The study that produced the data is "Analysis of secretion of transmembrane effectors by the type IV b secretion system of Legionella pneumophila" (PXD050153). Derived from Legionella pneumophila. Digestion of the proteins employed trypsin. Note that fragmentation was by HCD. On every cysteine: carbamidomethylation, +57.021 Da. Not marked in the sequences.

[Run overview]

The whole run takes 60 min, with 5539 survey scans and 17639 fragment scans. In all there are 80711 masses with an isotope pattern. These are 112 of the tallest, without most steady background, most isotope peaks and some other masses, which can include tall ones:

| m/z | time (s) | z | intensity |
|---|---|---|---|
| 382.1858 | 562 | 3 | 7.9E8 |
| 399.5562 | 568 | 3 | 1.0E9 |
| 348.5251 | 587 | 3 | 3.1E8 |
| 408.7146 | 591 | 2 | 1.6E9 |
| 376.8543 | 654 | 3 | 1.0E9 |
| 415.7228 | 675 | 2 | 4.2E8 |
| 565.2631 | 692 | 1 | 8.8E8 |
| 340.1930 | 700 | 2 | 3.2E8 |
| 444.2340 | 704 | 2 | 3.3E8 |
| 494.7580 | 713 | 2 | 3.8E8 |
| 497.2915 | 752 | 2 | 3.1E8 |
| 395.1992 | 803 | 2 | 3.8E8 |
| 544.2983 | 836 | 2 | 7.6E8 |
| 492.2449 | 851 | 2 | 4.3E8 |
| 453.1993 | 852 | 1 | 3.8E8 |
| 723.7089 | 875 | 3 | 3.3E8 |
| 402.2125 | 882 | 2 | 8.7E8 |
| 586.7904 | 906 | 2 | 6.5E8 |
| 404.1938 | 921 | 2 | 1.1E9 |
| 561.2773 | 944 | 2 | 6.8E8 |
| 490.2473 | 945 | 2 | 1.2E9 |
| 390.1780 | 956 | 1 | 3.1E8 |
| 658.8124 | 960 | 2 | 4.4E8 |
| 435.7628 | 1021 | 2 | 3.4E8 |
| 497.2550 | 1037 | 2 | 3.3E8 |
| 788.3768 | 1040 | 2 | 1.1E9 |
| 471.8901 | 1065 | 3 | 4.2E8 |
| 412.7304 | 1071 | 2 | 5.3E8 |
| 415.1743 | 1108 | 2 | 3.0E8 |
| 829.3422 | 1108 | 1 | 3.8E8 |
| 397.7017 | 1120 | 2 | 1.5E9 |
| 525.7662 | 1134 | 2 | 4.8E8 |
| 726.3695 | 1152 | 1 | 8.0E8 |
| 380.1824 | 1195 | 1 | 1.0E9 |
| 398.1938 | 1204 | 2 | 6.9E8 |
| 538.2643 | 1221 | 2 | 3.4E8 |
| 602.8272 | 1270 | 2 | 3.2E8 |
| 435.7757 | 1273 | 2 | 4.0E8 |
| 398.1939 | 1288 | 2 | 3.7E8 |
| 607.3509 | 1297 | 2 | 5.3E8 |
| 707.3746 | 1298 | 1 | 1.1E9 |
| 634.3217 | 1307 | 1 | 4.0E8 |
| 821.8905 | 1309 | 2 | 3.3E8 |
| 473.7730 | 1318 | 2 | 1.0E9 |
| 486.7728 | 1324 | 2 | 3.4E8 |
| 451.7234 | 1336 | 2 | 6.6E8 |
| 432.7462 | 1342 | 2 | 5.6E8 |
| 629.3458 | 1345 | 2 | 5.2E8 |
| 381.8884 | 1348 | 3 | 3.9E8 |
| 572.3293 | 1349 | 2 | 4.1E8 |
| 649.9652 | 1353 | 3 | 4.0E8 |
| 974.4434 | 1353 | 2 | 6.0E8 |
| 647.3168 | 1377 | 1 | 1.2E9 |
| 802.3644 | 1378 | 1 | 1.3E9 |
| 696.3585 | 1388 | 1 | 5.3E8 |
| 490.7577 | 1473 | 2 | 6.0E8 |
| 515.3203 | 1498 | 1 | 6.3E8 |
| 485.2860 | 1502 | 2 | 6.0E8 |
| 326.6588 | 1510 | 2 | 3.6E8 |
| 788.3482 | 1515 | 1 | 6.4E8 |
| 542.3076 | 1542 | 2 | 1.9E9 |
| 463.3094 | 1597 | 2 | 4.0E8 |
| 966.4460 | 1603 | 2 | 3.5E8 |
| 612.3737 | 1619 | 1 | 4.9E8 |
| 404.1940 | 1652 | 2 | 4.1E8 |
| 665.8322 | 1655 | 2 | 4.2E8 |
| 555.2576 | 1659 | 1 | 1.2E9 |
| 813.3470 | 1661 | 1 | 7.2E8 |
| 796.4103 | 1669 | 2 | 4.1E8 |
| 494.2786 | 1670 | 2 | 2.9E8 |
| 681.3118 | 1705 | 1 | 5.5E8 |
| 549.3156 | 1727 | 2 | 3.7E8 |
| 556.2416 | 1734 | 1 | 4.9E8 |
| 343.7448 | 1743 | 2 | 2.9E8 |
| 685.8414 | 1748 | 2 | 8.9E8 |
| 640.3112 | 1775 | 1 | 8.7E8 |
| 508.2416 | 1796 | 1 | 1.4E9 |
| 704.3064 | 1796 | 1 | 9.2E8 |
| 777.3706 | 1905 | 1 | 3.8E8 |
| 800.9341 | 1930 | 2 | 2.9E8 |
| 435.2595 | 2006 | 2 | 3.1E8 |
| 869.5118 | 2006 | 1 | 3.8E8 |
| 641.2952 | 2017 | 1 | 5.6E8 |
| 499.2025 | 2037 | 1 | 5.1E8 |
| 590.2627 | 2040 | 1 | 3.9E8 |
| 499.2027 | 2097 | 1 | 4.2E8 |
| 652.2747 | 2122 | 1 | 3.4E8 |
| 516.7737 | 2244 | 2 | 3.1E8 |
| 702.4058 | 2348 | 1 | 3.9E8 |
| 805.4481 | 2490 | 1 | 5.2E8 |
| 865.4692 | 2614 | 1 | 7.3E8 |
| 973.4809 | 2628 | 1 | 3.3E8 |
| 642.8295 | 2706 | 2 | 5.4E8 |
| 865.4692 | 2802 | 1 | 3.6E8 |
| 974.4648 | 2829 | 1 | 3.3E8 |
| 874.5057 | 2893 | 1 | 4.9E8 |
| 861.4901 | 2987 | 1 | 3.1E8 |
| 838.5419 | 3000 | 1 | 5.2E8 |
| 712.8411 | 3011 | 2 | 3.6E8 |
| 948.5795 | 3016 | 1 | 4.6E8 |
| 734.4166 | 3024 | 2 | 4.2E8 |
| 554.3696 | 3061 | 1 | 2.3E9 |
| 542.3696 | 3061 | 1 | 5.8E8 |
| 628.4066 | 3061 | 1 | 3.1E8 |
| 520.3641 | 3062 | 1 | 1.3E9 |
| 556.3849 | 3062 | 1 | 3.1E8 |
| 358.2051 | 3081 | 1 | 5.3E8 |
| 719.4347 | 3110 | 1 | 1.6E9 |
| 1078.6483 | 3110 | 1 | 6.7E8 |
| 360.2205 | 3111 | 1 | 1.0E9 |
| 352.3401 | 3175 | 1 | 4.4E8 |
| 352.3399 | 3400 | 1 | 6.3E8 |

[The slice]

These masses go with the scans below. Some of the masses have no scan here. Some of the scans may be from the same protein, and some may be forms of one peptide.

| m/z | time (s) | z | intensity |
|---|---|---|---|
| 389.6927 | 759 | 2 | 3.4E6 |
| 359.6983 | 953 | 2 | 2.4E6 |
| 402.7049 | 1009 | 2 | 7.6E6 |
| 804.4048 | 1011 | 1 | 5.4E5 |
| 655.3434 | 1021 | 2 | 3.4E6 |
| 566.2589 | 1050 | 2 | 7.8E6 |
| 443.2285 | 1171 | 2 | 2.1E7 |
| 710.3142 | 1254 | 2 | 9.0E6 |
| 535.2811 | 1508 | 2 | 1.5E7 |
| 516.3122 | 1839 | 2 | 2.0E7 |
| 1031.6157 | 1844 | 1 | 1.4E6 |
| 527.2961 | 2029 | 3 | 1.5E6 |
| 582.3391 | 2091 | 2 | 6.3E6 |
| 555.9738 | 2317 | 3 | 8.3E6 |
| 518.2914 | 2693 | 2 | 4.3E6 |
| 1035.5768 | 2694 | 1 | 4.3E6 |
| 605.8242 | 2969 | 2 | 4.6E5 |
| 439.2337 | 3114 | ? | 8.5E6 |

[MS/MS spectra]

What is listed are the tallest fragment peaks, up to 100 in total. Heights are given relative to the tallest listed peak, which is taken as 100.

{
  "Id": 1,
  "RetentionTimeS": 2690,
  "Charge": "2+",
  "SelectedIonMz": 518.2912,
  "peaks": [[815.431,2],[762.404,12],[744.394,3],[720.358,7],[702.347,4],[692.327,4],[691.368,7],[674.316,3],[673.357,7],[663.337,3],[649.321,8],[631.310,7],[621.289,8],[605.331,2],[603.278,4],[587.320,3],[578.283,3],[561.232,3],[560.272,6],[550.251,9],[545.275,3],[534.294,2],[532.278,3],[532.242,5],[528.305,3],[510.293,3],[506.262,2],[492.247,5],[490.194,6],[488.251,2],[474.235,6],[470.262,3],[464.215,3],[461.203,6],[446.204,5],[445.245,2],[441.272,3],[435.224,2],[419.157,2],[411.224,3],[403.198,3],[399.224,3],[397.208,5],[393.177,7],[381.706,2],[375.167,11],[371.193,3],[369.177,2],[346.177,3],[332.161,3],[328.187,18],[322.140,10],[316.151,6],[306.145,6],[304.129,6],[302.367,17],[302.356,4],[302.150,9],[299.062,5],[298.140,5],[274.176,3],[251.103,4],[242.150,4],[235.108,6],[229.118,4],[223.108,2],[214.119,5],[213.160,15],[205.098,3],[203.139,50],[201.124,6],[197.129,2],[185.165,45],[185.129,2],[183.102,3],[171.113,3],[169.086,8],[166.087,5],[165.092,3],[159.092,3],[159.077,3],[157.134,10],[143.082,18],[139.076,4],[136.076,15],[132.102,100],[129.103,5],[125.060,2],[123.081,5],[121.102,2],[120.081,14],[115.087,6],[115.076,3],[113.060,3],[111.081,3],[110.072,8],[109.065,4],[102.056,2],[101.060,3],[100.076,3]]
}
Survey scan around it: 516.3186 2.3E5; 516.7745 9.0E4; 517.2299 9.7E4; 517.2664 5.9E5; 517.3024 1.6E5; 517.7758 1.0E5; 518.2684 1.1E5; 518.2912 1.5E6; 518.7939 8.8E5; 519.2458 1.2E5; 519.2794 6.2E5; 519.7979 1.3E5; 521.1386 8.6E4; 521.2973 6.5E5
Rank 1: VIDLSYAAAL 0.99
From: Endolytic peptidoglycan transglycosylase RlpA (rlpA_1, A0A378K848)
Fragment matches:
115.087 → internal AA-CO
132.102 → y1
136.076 → immonium Y
143.082 → internal AA
185.129 → y2-H2O
185.165 → a2
201.124 → internal LS
203.139 → y2
213.160 → b2
214.119 → internal AAA
223.108 → internal SY-CO
229.118 → internal ID
235.108 → internal YA
251.103 → internal SY
274.176 → y3
298.140 → internal DLS-H2O
304.129 → internal SYA-H2O
306.145 → internal YAA
316.151 → internal DLS
322.140 → internal SYA
328.187 → b3
393.177 → internal SYAA
435.224 → internal LSYA
441.272 → b4
510.293 → b5-H2O
528.305 → b5
673.357 → b6-H2O
691.368 → b6
744.394 → b7-H2O
762.404 → b7
815.431 → b8-H2O

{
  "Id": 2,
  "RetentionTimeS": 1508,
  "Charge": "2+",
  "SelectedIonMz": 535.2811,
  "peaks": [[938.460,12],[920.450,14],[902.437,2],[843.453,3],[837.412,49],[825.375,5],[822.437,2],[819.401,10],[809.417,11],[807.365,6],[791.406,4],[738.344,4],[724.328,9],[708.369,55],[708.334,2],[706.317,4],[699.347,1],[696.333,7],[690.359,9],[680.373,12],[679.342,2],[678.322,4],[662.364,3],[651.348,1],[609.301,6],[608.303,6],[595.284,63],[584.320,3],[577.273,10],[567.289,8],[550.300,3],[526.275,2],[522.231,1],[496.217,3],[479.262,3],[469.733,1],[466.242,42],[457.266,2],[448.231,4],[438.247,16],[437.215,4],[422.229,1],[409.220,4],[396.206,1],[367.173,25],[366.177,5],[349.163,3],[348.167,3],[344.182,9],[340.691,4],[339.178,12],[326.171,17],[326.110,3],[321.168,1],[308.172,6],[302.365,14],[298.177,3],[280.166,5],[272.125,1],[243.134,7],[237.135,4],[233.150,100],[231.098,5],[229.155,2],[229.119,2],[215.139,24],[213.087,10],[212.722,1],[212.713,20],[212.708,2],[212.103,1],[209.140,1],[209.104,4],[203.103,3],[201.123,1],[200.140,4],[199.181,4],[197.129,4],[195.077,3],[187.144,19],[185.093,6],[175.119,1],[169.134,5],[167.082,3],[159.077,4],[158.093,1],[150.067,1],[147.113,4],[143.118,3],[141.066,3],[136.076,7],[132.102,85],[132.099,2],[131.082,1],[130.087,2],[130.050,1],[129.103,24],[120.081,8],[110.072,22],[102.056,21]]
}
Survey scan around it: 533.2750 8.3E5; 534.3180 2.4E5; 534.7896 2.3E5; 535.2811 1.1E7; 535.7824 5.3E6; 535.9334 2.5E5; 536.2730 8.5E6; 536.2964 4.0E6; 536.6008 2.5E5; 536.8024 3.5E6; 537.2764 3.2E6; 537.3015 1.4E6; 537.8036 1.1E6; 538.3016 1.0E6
Rank 1: GTAHVEIETL 0.99
From: Endolytic peptidoglycan transglycosylase RlpA (rlpA_1, A0A378K848)
Fragment matches:
102.056 → immonium E
110.072 → immonium H
131.082 → a2
132.102 → y1
141.066 → b2-H2O
159.077 → b2
201.123 → internal VE-CO
203.103 → internal ET-CO
209.104 → internal AH
209.140 → internal HV-CO
212.103 → b3-H2O
213.087 → internal ET-H2O
215.139 → y2-H2O
229.119 → internal VE
231.098 → internal ET
233.150 → y2
237.135 → internal HV
243.134 → internal EI
308.172 → internal AHV
339.178 → a4
344.182 → y3-H2O
348.167 → internal HVE-H2O
349.163 → b4-H2O
366.177 → internal HVE
367.173 → b4
409.220 → internal TAHV
437.215 → internal AHVE
438.247 → a5
448.231 → b5-H2O
457.266 → y4-H2O
466.242 → b5
469.733 → b9^2+
479.262 → internal HVEI
526.275 → p-H2O^2+
567.289 → a6
577.273 → b6-H2O
595.284 → b6
680.373 → a7
690.359 → b7-H2O
708.369 → b7
809.417 → a8
819.401 → b8-H2O
822.437 → y7-H2O
837.412 → b8
920.450 → b9-H2O
938.460 → b9

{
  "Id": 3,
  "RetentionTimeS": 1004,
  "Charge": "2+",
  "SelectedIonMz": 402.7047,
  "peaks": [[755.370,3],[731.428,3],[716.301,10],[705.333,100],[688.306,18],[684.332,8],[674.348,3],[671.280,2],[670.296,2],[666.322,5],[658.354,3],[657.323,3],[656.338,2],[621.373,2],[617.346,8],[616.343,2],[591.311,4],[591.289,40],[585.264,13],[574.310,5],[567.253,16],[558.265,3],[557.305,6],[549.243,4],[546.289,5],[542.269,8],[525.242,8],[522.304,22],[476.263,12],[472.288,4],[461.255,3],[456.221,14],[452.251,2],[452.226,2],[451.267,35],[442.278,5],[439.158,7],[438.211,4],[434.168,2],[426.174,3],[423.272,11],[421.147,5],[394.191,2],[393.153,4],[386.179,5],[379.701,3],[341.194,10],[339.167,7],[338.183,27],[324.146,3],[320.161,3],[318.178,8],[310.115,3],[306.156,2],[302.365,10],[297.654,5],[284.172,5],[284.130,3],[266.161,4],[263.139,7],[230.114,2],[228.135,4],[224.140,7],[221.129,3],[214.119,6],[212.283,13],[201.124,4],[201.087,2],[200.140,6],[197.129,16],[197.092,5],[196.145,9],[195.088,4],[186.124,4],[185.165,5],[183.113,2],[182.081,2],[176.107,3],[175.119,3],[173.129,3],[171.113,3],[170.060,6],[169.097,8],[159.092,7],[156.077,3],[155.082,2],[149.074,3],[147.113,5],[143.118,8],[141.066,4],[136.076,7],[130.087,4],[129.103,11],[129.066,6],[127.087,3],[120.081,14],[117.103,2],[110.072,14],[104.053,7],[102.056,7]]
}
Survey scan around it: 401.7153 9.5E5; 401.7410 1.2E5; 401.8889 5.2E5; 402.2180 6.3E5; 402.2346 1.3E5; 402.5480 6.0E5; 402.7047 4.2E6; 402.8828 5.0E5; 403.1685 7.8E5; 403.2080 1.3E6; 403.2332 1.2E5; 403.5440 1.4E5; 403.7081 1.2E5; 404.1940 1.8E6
Rank 1: VNDRGPF 0.98
From: Endolytic peptidoglycan transglycosylase RlpA (rlpA_1, A0A378K848)
Fragment matches:
120.081 → immonium F
186.124 → a2
197.092 → b2-NH3
214.119 → b2
263.139 → y2
320.161 → y3
386.179 → internal NDR
394.191 → p-NH3^2+
476.263 → y4
525.242 → b5-NH3
542.269 → b5
591.289 → y5
688.306 → y6-NH3
705.333 → y6

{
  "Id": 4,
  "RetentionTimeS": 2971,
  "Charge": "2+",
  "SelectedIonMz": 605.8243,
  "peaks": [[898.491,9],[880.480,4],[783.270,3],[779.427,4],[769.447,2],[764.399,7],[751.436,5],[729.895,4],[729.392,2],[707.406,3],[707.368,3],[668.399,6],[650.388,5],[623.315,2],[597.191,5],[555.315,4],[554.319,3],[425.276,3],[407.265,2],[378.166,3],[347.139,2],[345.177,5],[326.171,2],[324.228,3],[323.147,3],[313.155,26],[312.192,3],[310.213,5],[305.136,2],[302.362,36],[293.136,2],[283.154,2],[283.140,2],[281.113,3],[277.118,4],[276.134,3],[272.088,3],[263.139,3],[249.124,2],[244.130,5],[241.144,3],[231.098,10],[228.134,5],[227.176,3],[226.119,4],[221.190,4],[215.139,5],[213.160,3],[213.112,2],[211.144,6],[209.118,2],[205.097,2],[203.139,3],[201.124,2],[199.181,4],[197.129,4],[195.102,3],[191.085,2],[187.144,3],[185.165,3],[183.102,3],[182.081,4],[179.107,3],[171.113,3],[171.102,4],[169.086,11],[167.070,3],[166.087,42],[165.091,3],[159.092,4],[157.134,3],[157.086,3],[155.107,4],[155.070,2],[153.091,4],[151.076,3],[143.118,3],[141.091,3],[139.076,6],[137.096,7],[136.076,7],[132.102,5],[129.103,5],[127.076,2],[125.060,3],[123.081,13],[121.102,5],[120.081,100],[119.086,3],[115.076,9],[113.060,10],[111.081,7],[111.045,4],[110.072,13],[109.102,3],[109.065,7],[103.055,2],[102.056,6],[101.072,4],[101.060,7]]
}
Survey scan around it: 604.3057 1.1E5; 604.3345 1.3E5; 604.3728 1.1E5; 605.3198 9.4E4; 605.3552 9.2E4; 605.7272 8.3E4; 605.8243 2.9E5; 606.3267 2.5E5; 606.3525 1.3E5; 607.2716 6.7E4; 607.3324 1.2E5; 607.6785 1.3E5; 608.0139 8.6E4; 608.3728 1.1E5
Rank 1: DKTPLITEFF 0.99
From: Thiol:disulfide interchange protein DsbA (dsbA, P50024)
Fragment matches:
102.056 → immonium E
120.081 → immonium F
166.087 → y1
226.119 → b2-H2O
244.130 → b2
312.192 → internal TPL
313.155 → y2
324.228 → internal PLI
345.177 → b3
378.166 → internal TEF
425.276 → internal TPLI
554.319 → internal PLITE
555.315 → b5
650.388 → b6-H2O
668.399 → b6
751.436 → b7-H2O
769.447 → b7
880.480 → b8-H2O
898.491 → b8

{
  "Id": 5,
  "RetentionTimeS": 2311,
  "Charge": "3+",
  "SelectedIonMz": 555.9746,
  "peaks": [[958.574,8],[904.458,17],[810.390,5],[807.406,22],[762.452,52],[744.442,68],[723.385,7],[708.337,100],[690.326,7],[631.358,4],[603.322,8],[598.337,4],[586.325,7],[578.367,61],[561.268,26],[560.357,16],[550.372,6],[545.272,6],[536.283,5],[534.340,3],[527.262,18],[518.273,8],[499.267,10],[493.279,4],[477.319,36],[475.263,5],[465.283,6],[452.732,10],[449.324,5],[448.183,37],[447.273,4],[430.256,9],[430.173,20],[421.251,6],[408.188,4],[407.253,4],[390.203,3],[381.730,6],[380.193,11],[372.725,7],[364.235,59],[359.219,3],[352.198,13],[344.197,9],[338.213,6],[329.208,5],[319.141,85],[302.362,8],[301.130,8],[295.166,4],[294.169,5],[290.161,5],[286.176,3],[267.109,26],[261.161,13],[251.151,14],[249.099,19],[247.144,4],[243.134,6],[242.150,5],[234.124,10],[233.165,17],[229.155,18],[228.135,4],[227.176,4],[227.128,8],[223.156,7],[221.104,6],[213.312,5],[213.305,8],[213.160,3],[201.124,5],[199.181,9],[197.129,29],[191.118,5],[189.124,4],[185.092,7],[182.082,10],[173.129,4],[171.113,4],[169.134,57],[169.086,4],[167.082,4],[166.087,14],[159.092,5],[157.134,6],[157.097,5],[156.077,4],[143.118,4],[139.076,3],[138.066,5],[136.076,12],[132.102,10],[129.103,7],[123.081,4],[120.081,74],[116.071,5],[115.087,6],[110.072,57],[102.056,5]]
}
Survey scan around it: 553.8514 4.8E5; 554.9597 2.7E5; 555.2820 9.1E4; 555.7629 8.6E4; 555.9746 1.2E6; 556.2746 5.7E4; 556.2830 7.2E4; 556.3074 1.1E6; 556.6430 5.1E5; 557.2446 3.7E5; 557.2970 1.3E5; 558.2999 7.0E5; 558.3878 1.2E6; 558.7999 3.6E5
Rank 1: LIHITPSPVFIEHY 0.50; alternatively LLHITPSPVFIEHY 0.50
The I/L forms fit the peaks equally well.
From: Endolytic peptidoglycan transglycosylase RlpA (rlpA_1, A0A378K848)
Fragment matches, assuming the first:
102.056 → immonium E
110.072 → immonium H
120.081 → immonium F
136.076 → immonium Y
157.097 → internal PS-CO
167.082 → internal PS-H2O
169.134 → internal PV-CO
182.082 → y1
185.092 → internal PS
197.129 → internal PV
199.181 → a2
223.156 → internal IH-CO
227.176 → b2
233.165 → internal FI-CO
243.134 → internal IE
247.144 → internal VF
249.099 → internal EH-H2O
251.151 → internal IH
261.161 → internal FI
267.109 → internal EH
301.130 → y2-H2O
319.141 → y2
329.208 → b6-H2O^2+
338.213 → b6^2+
344.197 → internal PVF
352.198 → internal HIT
364.235 → b3
372.725 → b7-H2O^2+
380.193 → internal IEH
381.730 → b7^2+
390.203 → internal FIE
421.251 → b8-H2O^2+
430.173 → y3-H2O
430.256 → b8^2+
448.183 → y3
449.324 → a4
452.732 → y7^2+
465.283 → internal IHIT
477.319 → b4
527.262 → internal FIEH
550.372 → a5
560.357 → b5-H2O
561.268 → y4
578.367 → b5
586.325 → internal PVFIE
690.326 → y5-H2O
708.337 → y5
723.385 → internal PVFIEH
744.442 → b7-H2O
762.452 → b7
807.406 → y6
904.458 → y7
958.574 → b9

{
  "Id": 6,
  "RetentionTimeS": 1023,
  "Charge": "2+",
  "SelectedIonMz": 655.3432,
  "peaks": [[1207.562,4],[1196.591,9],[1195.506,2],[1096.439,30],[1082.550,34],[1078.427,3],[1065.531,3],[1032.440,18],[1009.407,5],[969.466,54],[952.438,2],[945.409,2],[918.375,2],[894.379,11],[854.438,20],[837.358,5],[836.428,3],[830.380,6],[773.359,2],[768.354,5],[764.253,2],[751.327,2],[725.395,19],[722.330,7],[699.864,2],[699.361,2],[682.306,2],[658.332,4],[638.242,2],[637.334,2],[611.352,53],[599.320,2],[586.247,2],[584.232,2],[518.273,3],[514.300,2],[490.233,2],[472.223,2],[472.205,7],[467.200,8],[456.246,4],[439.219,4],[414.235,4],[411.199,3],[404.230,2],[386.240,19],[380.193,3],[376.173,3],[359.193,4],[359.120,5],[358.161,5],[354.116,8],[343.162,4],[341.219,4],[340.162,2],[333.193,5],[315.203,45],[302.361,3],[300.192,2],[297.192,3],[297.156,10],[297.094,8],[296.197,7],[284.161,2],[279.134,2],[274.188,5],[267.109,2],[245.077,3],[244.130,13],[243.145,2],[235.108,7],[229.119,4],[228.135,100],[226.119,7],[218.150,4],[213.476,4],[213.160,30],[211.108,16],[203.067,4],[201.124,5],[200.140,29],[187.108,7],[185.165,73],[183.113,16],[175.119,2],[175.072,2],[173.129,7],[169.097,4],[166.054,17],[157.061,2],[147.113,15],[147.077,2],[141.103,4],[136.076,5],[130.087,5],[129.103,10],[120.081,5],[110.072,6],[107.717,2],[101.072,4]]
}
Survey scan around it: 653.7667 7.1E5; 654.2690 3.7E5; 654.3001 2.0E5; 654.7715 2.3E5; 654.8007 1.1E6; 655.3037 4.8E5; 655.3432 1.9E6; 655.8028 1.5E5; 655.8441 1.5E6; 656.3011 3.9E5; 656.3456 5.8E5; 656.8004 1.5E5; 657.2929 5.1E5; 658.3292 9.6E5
Rank 1: INIDENPQAPAK 0.99
From: Thioredoxin (trxA, A0A0C9PUY8)
Fragment matches:
101.072 → immonium Q
129.103 → y1-H2O
130.087 → y1-NH3
141.103 → internal AP-CO
147.113 → y1
169.097 → internal AP
200.140 → a2
201.124 → y2-NH3
211.108 → b2-NH3
218.150 → y2
226.119 → internal PQ
228.135 → b2
229.119 → internal ID
245.077 → internal DE
297.156 → internal PQA
297.192 → y3-H2O
315.203 → y3
340.162 → internal NPQ
341.219 → b3
343.162 → internal NID
358.161 → internal IDE
359.120 → internal DEN
386.240 → y4
411.199 → internal NPQA
439.219 → b4-NH3
456.246 → b4
472.205 → internal NIDE
514.300 → y5
611.352 → y6
682.306 → b6-NH3
725.395 → y7
836.428 → y8-H2O
854.438 → y8
952.438 → y9-NH3
969.466 → y9
1065.531 → y10-NH3
1082.550 → y10
1196.591 → y11

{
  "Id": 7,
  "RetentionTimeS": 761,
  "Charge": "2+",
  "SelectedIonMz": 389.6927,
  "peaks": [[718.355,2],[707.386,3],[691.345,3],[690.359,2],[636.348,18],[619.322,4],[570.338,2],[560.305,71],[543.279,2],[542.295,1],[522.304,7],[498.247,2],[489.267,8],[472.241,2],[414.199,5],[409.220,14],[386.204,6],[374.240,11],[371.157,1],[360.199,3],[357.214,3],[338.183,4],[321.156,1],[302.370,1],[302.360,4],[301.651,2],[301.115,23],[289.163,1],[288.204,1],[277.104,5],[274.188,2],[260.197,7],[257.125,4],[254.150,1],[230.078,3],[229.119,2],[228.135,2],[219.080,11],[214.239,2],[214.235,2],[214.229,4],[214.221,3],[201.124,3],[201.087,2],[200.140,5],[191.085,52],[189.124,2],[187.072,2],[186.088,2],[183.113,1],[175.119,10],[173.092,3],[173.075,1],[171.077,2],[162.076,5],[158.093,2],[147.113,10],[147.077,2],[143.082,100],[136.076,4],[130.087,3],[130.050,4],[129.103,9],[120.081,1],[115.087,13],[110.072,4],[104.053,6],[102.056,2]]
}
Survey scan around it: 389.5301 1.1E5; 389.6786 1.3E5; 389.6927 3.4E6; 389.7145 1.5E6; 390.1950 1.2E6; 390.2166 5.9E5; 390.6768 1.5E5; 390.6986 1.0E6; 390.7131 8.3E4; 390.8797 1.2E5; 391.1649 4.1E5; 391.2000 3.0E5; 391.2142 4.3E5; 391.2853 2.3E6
Rank 1: SMADNLK 0.99
From: Endolytic peptidoglycan transglycosylase RlpA (rlpA_1, A0A378K848)
Fragment matches:
104.053 → immonium M
129.103 → y1-H2O
130.087 → y1-NH3
147.113 → y1
191.085 → a2
219.080 → b2
260.197 → y2
301.115 → internal ADN
357.214 → y3-NH3
374.240 → y3
414.199 → internal ADNL
472.241 → y4-NH3
489.267 → y4
542.295 → y5-H2O
543.279 → y5-NH3
560.305 → y5
691.345 → y6

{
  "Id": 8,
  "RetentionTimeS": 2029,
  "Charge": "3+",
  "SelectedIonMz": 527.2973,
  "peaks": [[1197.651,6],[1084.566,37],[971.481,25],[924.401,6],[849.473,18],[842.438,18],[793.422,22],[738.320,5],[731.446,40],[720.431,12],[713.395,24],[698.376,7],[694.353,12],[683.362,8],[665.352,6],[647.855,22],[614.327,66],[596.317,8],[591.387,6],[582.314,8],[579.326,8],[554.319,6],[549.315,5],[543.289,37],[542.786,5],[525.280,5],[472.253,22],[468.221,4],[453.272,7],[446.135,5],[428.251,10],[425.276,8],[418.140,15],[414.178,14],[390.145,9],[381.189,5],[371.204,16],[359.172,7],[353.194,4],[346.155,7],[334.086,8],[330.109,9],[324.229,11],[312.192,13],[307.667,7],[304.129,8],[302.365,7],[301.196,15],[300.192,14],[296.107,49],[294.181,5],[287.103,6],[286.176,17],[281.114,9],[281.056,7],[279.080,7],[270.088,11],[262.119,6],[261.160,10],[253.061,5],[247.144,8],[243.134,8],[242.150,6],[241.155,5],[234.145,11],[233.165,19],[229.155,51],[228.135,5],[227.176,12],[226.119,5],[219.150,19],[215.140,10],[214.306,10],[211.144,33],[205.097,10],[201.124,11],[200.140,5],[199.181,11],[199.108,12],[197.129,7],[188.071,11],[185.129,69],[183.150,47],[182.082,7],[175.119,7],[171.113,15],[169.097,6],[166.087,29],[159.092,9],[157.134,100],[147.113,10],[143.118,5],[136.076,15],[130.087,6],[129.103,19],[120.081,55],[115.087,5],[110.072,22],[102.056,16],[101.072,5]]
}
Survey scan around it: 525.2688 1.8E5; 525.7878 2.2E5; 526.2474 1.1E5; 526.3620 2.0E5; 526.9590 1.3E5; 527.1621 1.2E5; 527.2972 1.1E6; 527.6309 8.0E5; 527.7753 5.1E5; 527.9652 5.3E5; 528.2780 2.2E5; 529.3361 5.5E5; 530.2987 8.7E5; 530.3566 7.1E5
Rank 1: ALTPILEEVAATHSK 0.99
From: Thioredoxin (trxA, A0A0C9PUY8)
Fragment matches:
102.056 → immonium E
110.072 → immonium H
129.103 → y1-H2O
130.087 → y1-NH3
147.113 → y1
157.134 → a2
185.129 → b2
234.145 → y2
242.150 → internal VAA
286.176 → b3
294.181 → internal LTP-H2O
307.667 → y6^2+
312.192 → internal LTP
324.229 → internal PIL
353.194 → y3-H2O
371.204 → y3
381.189 → internal AATH
425.276 → internal LTPI
453.272 → internal PILE
472.253 → y4
525.280 → y5-H2O
542.786 → y10^2+
543.289 → y5
582.314 → internal PILEE
591.387 → b6-H2O
596.317 → y6-H2O
614.327 → y6
647.855 → y12^2+
698.376 → y13^2+
713.395 → y7
720.431 → b7-H2O
842.438 → y8
849.473 → b8-H2O
971.481 → y9
1084.566 → y10
1197.651 → y11

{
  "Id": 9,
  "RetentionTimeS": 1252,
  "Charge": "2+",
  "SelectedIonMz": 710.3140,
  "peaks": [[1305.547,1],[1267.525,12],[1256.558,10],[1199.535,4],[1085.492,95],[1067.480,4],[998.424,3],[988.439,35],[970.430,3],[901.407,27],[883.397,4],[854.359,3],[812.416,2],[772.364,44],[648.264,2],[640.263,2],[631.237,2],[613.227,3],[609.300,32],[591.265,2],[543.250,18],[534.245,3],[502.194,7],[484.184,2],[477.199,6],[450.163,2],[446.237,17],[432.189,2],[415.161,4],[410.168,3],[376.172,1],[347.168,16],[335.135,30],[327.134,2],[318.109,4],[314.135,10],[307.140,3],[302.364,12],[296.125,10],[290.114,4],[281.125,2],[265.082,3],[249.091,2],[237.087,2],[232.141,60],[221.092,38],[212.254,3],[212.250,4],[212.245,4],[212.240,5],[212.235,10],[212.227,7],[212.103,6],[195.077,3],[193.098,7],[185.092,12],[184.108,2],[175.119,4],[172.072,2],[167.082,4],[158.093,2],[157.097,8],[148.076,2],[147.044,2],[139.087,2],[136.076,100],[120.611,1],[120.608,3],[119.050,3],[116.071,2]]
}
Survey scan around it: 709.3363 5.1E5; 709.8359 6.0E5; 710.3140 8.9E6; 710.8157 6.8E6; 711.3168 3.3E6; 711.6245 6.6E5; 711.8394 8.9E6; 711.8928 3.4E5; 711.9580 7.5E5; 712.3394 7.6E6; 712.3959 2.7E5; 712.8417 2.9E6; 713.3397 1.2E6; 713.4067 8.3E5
Rank 1: YGNPSEYYVDGR 0.99
From: Endolytic peptidoglycan transglycosylase RlpA (rlpA_1, A0A378K848)
Fragment matches:
136.076 → immonium Y
157.097 → internal PS-CO
158.093 → y1-NH3
167.082 → internal PS-H2O
172.072 → internal GN
175.119 → y1
184.108 → internal NP-CO
185.092 → internal PS
193.098 → a2
212.103 → internal NP
221.092 → b2
232.141 → y2
296.125 → internal PSE-H2O
307.140 → a3
314.135 → internal PSE
318.109 → b3-NH3
327.134 → internal YY
335.135 → b3
347.168 → y3
415.161 → b4-NH3
432.189 → b4
446.237 → y4
477.199 → internal PSEY
502.194 → b5-NH3
534.245 → y9-H2O^2+
543.250 → y9^2+
591.265 → y10-H2O^2+
609.300 → y5
631.237 → b6-NH3
640.263 → internal PSEYY
648.264 → b6
772.364 → y6
883.397 → y7-H2O
901.407 → y7
970.430 → y8-H2O
988.439 → y8
1067.480 → y9-H2O
1085.492 → y9
1199.535 → y10
1256.558 → y11

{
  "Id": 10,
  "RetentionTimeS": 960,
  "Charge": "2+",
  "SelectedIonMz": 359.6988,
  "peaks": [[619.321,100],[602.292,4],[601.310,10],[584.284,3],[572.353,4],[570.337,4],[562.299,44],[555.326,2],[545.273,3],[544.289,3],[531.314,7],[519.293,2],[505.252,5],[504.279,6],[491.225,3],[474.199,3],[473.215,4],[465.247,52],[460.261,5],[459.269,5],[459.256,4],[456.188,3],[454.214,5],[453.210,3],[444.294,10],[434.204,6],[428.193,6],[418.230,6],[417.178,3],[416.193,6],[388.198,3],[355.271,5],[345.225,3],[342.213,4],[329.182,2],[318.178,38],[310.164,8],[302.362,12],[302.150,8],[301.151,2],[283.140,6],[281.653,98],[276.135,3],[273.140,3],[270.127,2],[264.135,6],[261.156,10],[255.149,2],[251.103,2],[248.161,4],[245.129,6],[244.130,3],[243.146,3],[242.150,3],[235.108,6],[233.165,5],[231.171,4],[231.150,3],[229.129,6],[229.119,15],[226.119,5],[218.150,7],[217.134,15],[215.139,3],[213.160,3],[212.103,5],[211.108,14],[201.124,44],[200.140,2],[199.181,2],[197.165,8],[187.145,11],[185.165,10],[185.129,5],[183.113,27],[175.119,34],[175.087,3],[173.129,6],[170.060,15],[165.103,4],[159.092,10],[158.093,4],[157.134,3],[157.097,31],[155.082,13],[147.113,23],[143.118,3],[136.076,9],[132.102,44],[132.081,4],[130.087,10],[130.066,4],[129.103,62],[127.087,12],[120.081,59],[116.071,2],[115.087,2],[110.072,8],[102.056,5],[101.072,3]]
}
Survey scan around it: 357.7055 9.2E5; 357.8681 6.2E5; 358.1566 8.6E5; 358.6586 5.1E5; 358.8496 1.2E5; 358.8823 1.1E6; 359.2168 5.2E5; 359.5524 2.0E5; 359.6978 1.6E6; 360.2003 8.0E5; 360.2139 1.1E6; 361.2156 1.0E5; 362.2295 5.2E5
Rank 1: VGPFGNK 0.99
From: Endolytic peptidoglycan transglycosylase RlpA (rlpA_1, A0A378K848)
Fragment matches:
120.081 → immonium F
127.087 → internal GP-CO
129.103 → a2
130.087 → y1-NH3
147.113 → y1
155.082 → internal GP
157.097 → b2
217.134 → internal PF-CO
243.146 → y2-H2O
244.130 → y2-NH3
245.129 → internal PF
261.156 → y2
273.140 → y5-NH3^2+
281.653 → y5^2+
301.151 → y3-NH3
302.150 → internal GPF
310.164 → y6^2+
318.178 → y3
416.193 → internal PFGN
465.247 → y4
545.273 → y5-NH3
562.299 → y5
602.292 → y6-NH3
619.321 → y6

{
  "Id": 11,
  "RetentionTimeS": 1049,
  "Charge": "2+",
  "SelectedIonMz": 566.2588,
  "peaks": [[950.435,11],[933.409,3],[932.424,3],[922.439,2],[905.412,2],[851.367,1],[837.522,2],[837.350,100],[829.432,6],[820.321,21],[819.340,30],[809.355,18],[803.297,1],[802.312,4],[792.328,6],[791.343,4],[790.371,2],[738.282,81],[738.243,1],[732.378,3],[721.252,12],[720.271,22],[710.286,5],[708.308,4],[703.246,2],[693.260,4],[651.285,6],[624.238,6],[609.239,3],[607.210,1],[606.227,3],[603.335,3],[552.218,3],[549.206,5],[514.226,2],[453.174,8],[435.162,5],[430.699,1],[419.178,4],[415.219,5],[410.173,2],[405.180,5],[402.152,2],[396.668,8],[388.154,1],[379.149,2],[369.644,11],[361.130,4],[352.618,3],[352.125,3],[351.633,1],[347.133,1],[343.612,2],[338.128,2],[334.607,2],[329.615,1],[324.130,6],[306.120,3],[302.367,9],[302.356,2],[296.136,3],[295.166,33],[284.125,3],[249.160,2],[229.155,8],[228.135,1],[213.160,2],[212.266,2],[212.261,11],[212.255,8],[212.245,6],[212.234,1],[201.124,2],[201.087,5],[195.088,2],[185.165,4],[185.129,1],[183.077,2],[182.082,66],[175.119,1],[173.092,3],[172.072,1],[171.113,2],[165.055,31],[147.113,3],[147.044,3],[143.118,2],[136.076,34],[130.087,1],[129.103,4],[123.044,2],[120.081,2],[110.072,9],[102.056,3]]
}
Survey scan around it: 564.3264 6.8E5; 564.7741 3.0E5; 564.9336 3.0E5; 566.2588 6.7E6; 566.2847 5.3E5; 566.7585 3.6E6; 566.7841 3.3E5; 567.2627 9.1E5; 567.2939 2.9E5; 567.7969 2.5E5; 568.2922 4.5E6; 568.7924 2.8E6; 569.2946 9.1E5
Rank 1: EGHENGNVLY 0.99
From: Lipid A acyltransferase PagP (pagP, Q5ZZI5)
Fragment matches:
102.056 → a1
110.072 → immonium H
136.076 → immonium Y
172.072 → internal NG
182.082 → y1
185.165 → internal VL-CO
195.088 → internal GH
213.160 → internal VL
295.166 → y2
296.136 → a3
306.120 → b3-H2O
324.130 → b3
361.130 → b7-NH3^2+
369.644 → b7^2+
410.173 → b8-H2O^2+
419.178 → b8^2+
435.162 → b4-H2O
453.174 → b4
549.206 → b5-H2O
606.227 → b6-H2O
607.210 → b6-NH3
624.238 → b6
710.286 → a7
720.271 → b7-H2O
721.252 → b7-NH3
738.282 → b7
790.371 → y7-H2O
809.355 → a8
819.340 → b8-H2O
820.321 → b8-NH3
837.350 → b8
922.439 → a9
932.424 → b9-H2O
933.409 → b9-NH3
950.435 → b9

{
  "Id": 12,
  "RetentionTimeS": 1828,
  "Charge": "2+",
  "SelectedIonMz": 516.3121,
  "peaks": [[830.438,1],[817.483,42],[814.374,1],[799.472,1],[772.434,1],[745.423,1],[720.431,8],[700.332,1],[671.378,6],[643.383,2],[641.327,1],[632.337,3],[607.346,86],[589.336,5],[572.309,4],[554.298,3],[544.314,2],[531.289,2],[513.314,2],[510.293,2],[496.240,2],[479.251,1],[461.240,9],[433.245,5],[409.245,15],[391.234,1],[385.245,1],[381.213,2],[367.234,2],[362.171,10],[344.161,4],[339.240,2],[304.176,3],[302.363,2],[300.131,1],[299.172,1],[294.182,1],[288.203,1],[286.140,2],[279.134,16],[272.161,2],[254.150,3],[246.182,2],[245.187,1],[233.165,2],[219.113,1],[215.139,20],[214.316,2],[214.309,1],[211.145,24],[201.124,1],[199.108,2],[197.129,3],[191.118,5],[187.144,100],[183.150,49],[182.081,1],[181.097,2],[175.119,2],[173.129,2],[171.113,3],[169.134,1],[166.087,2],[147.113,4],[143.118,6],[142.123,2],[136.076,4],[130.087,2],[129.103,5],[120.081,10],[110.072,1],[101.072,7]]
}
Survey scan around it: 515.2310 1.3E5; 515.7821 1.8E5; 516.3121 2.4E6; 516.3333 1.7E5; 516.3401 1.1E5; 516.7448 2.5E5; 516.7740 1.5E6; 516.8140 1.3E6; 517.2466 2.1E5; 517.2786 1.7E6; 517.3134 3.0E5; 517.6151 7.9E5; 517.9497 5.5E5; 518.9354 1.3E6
Rank 1: TLPLPTYVK 0.99
From: Endolytic peptidoglycan transglycosylase RlpA (rlpA_1, A0A378K848)
Fragment matches:
129.103 → y1-H2O
130.087 → y1-NH3
136.076 → immonium Y
147.113 → y1
171.113 → internal PT-CO
181.097 → internal PT-H2O
183.150 → internal LP-CO
187.144 → a2
197.129 → b2-H2O
199.108 → internal PT
211.145 → internal LP
215.139 → b2
246.182 → y2
294.182 → b3-H2O
304.176 → y5^2+
344.161 → internal PTY-H2O
362.171 → internal PTY
391.234 → y3-H2O
409.245 → y3
461.240 → internal PTYV
510.293 → y4
572.309 → internal PLPTY
589.336 → y5-H2O
607.346 → y5
671.378 → internal PLPTYV
720.431 → y6
799.472 → y7-H2O
817.483 → y7

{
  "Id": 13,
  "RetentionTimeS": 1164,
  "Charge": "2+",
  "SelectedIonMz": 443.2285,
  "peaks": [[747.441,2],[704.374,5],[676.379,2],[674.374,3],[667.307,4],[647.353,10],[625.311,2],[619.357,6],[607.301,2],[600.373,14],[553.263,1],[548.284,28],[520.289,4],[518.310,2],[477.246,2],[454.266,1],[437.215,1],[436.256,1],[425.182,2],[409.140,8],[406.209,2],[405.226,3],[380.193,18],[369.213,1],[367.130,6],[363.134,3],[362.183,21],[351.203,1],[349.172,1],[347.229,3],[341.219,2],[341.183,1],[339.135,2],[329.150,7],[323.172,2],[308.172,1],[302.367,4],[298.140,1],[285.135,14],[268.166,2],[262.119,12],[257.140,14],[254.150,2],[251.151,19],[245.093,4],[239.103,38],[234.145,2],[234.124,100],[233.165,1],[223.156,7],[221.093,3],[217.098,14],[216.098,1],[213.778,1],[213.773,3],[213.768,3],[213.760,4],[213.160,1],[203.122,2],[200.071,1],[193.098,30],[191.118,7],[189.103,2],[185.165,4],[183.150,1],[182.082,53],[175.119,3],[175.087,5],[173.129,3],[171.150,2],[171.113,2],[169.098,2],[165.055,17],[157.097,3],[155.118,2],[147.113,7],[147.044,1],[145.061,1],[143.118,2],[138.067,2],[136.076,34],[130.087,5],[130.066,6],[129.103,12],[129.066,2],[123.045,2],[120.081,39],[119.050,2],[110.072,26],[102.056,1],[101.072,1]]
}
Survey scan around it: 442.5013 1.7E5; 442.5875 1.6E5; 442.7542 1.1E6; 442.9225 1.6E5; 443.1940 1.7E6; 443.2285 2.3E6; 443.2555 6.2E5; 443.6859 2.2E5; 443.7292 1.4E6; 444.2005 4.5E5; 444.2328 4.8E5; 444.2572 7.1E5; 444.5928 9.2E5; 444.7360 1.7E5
Rank 1: HLEPAVGY 0.75; alternatively HIEPAVGY 0.25
The I/L forms fit the peaks equally well.
From: Lipid A acyltransferase PagP (pagP, Q5ZZI5)
Fragment matches, assuming the first:
102.056 → immonium E
110.072 → immonium H
136.076 → immonium Y
182.082 → y1
221.093 → y2-H2O
223.156 → a2
239.103 → y2
251.151 → b2
268.166 → internal PAV
298.140 → internal EPA
362.183 → b3-H2O
380.193 → b3
477.246 → b4
520.289 → a5
548.284 → b5
619.357 → a6
647.353 → b6
676.379 → a7
704.374 → b7

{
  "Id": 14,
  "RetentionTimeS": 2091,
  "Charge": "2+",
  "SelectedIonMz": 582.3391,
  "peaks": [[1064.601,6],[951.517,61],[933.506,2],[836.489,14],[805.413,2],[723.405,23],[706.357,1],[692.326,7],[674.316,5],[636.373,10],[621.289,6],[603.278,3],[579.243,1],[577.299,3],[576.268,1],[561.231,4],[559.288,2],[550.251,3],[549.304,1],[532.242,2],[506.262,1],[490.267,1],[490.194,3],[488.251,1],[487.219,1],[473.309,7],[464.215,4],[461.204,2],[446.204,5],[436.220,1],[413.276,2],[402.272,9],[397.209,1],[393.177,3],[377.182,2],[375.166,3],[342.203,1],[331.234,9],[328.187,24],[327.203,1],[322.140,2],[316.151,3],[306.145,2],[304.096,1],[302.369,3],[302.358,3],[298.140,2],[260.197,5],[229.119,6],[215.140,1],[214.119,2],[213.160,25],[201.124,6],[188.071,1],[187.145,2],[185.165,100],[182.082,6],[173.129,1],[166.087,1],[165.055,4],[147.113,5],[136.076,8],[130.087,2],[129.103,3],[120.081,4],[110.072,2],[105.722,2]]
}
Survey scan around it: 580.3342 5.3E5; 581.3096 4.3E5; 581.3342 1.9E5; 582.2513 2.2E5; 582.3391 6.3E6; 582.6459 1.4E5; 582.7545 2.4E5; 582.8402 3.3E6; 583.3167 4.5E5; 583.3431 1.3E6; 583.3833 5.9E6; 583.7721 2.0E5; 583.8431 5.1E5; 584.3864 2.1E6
Relative to scan 1, the neutral mass is about 128.10 Da heavier. Recurring here: scan 1's b2 and b3. Shifted by that mass: that scan's y1 to 260.197 (y2 here), y2 to 331.234 (y3 here), y3 to 402.272 (y4 here).
Rank 1: VIDLSYAAALK 0.99
From: Endolytic peptidoglycan transglycosylase RlpA (rlpA_1, A0A378K848)
Fragment matches:
129.103 → y1-H2O
130.087 → y1-NH3
136.076 → immonium Y
147.113 → y1
173.129 → internal LS-CO
185.165 → a2
201.124 → internal LS
213.160 → b2
214.119 → internal AAA
229.119 → internal ID
260.197 → y2
298.140 → internal DLS-H2O
306.145 → internal YAA
316.151 → internal DLS
322.140 → internal SYA
327.203 → internal AAAL
328.187 → b3
331.234 → y3
342.203 → internal IDL
377.182 → internal YAAA
393.177 → internal SYAA
402.272 → y4
473.309 → y5
636.373 → y6
723.405 → y7
836.489 → y8
933.506 → y9-H2O
951.517 → y9
1064.601 → y10

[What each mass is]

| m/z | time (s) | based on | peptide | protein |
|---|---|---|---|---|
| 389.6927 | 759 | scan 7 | SMADNLK | Endolytic peptidoglycan transglycosylase RlpA (A0A378K848) |
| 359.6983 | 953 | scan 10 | VGPFGNK | Endolytic peptidoglycan transglycosylase RlpA (A0A378K848) |
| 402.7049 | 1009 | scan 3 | VNDRGPF | Endolytic peptidoglycan transglycosylase RlpA (A0A378K848) |
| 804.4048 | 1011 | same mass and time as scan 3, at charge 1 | VNDRGPF | Endolytic peptidoglycan transglycosylase RlpA (A0A378K848) |
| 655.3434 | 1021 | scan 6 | INIDENPQAPAK | trxA |
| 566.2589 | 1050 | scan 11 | EGHENGNVLY | pagP |
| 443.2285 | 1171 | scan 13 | HLEPAVGY (I or L uncertain) | pagP |
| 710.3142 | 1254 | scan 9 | YGNPSEYYVDGR | Endolytic peptidoglycan transglycosylase RlpA (A0A378K848) |
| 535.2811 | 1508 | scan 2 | GTAHVEIETL | Endolytic peptidoglycan transglycosylase RlpA (A0A378K848) |
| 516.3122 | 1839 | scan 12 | TLPLPTYVK | Endolytic peptidoglycan transglycosylase RlpA (A0A378K848) |
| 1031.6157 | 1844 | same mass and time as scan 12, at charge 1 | TLPLPTYVK | Endolytic peptidoglycan transglycosylase RlpA (A0A378K848) |
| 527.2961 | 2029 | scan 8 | ALTPILEEVAATHSK | trxA |
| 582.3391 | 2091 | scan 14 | VIDLSYAAALK | Endolytic peptidoglycan transglycosylase RlpA (A0A378K848) |
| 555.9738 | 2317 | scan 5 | LIHITPSPVFIEHY (I or L uncertain) | Endolytic peptidoglycan transglycosylase RlpA (A0A378K848) |
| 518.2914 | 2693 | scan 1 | VIDLSYAAAL | Endolytic peptidoglycan transglycosylase RlpA (A0A378K848) |
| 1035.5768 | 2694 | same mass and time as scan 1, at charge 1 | VIDLSYAAAL | Endolytic peptidoglycan transglycosylase RlpA (A0A378K848) |
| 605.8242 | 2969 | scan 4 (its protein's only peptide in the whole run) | DKTPLITEFF | dsbA (rests on one peptide) |
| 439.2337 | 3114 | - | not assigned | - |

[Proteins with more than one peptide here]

- Scans 1, 2, 3, 5, 7, 9, 10, 12 and 14: 9 peptides of Endolytic peptidoglycan transglycosylase RlpA (rlpA_1, A0A378K848). These scans cover residues 78-89, 135-143, 157-163, 168-178, 185-194, 223-236 and 244-257 of its 273 residues.
- Scans 6 and 8: 2 peptides of Thioredoxin (trxA, A0A0C9PUY8). These scans cover residues 38-52 and 59-70 of its 108 residues.
- Scans 11 and 13: 2 peptides of Lipid A acyltransferase PagP (pagP, Q5ZZI5). These scans cover residues 107-114 and 174-183 of its 190 residues.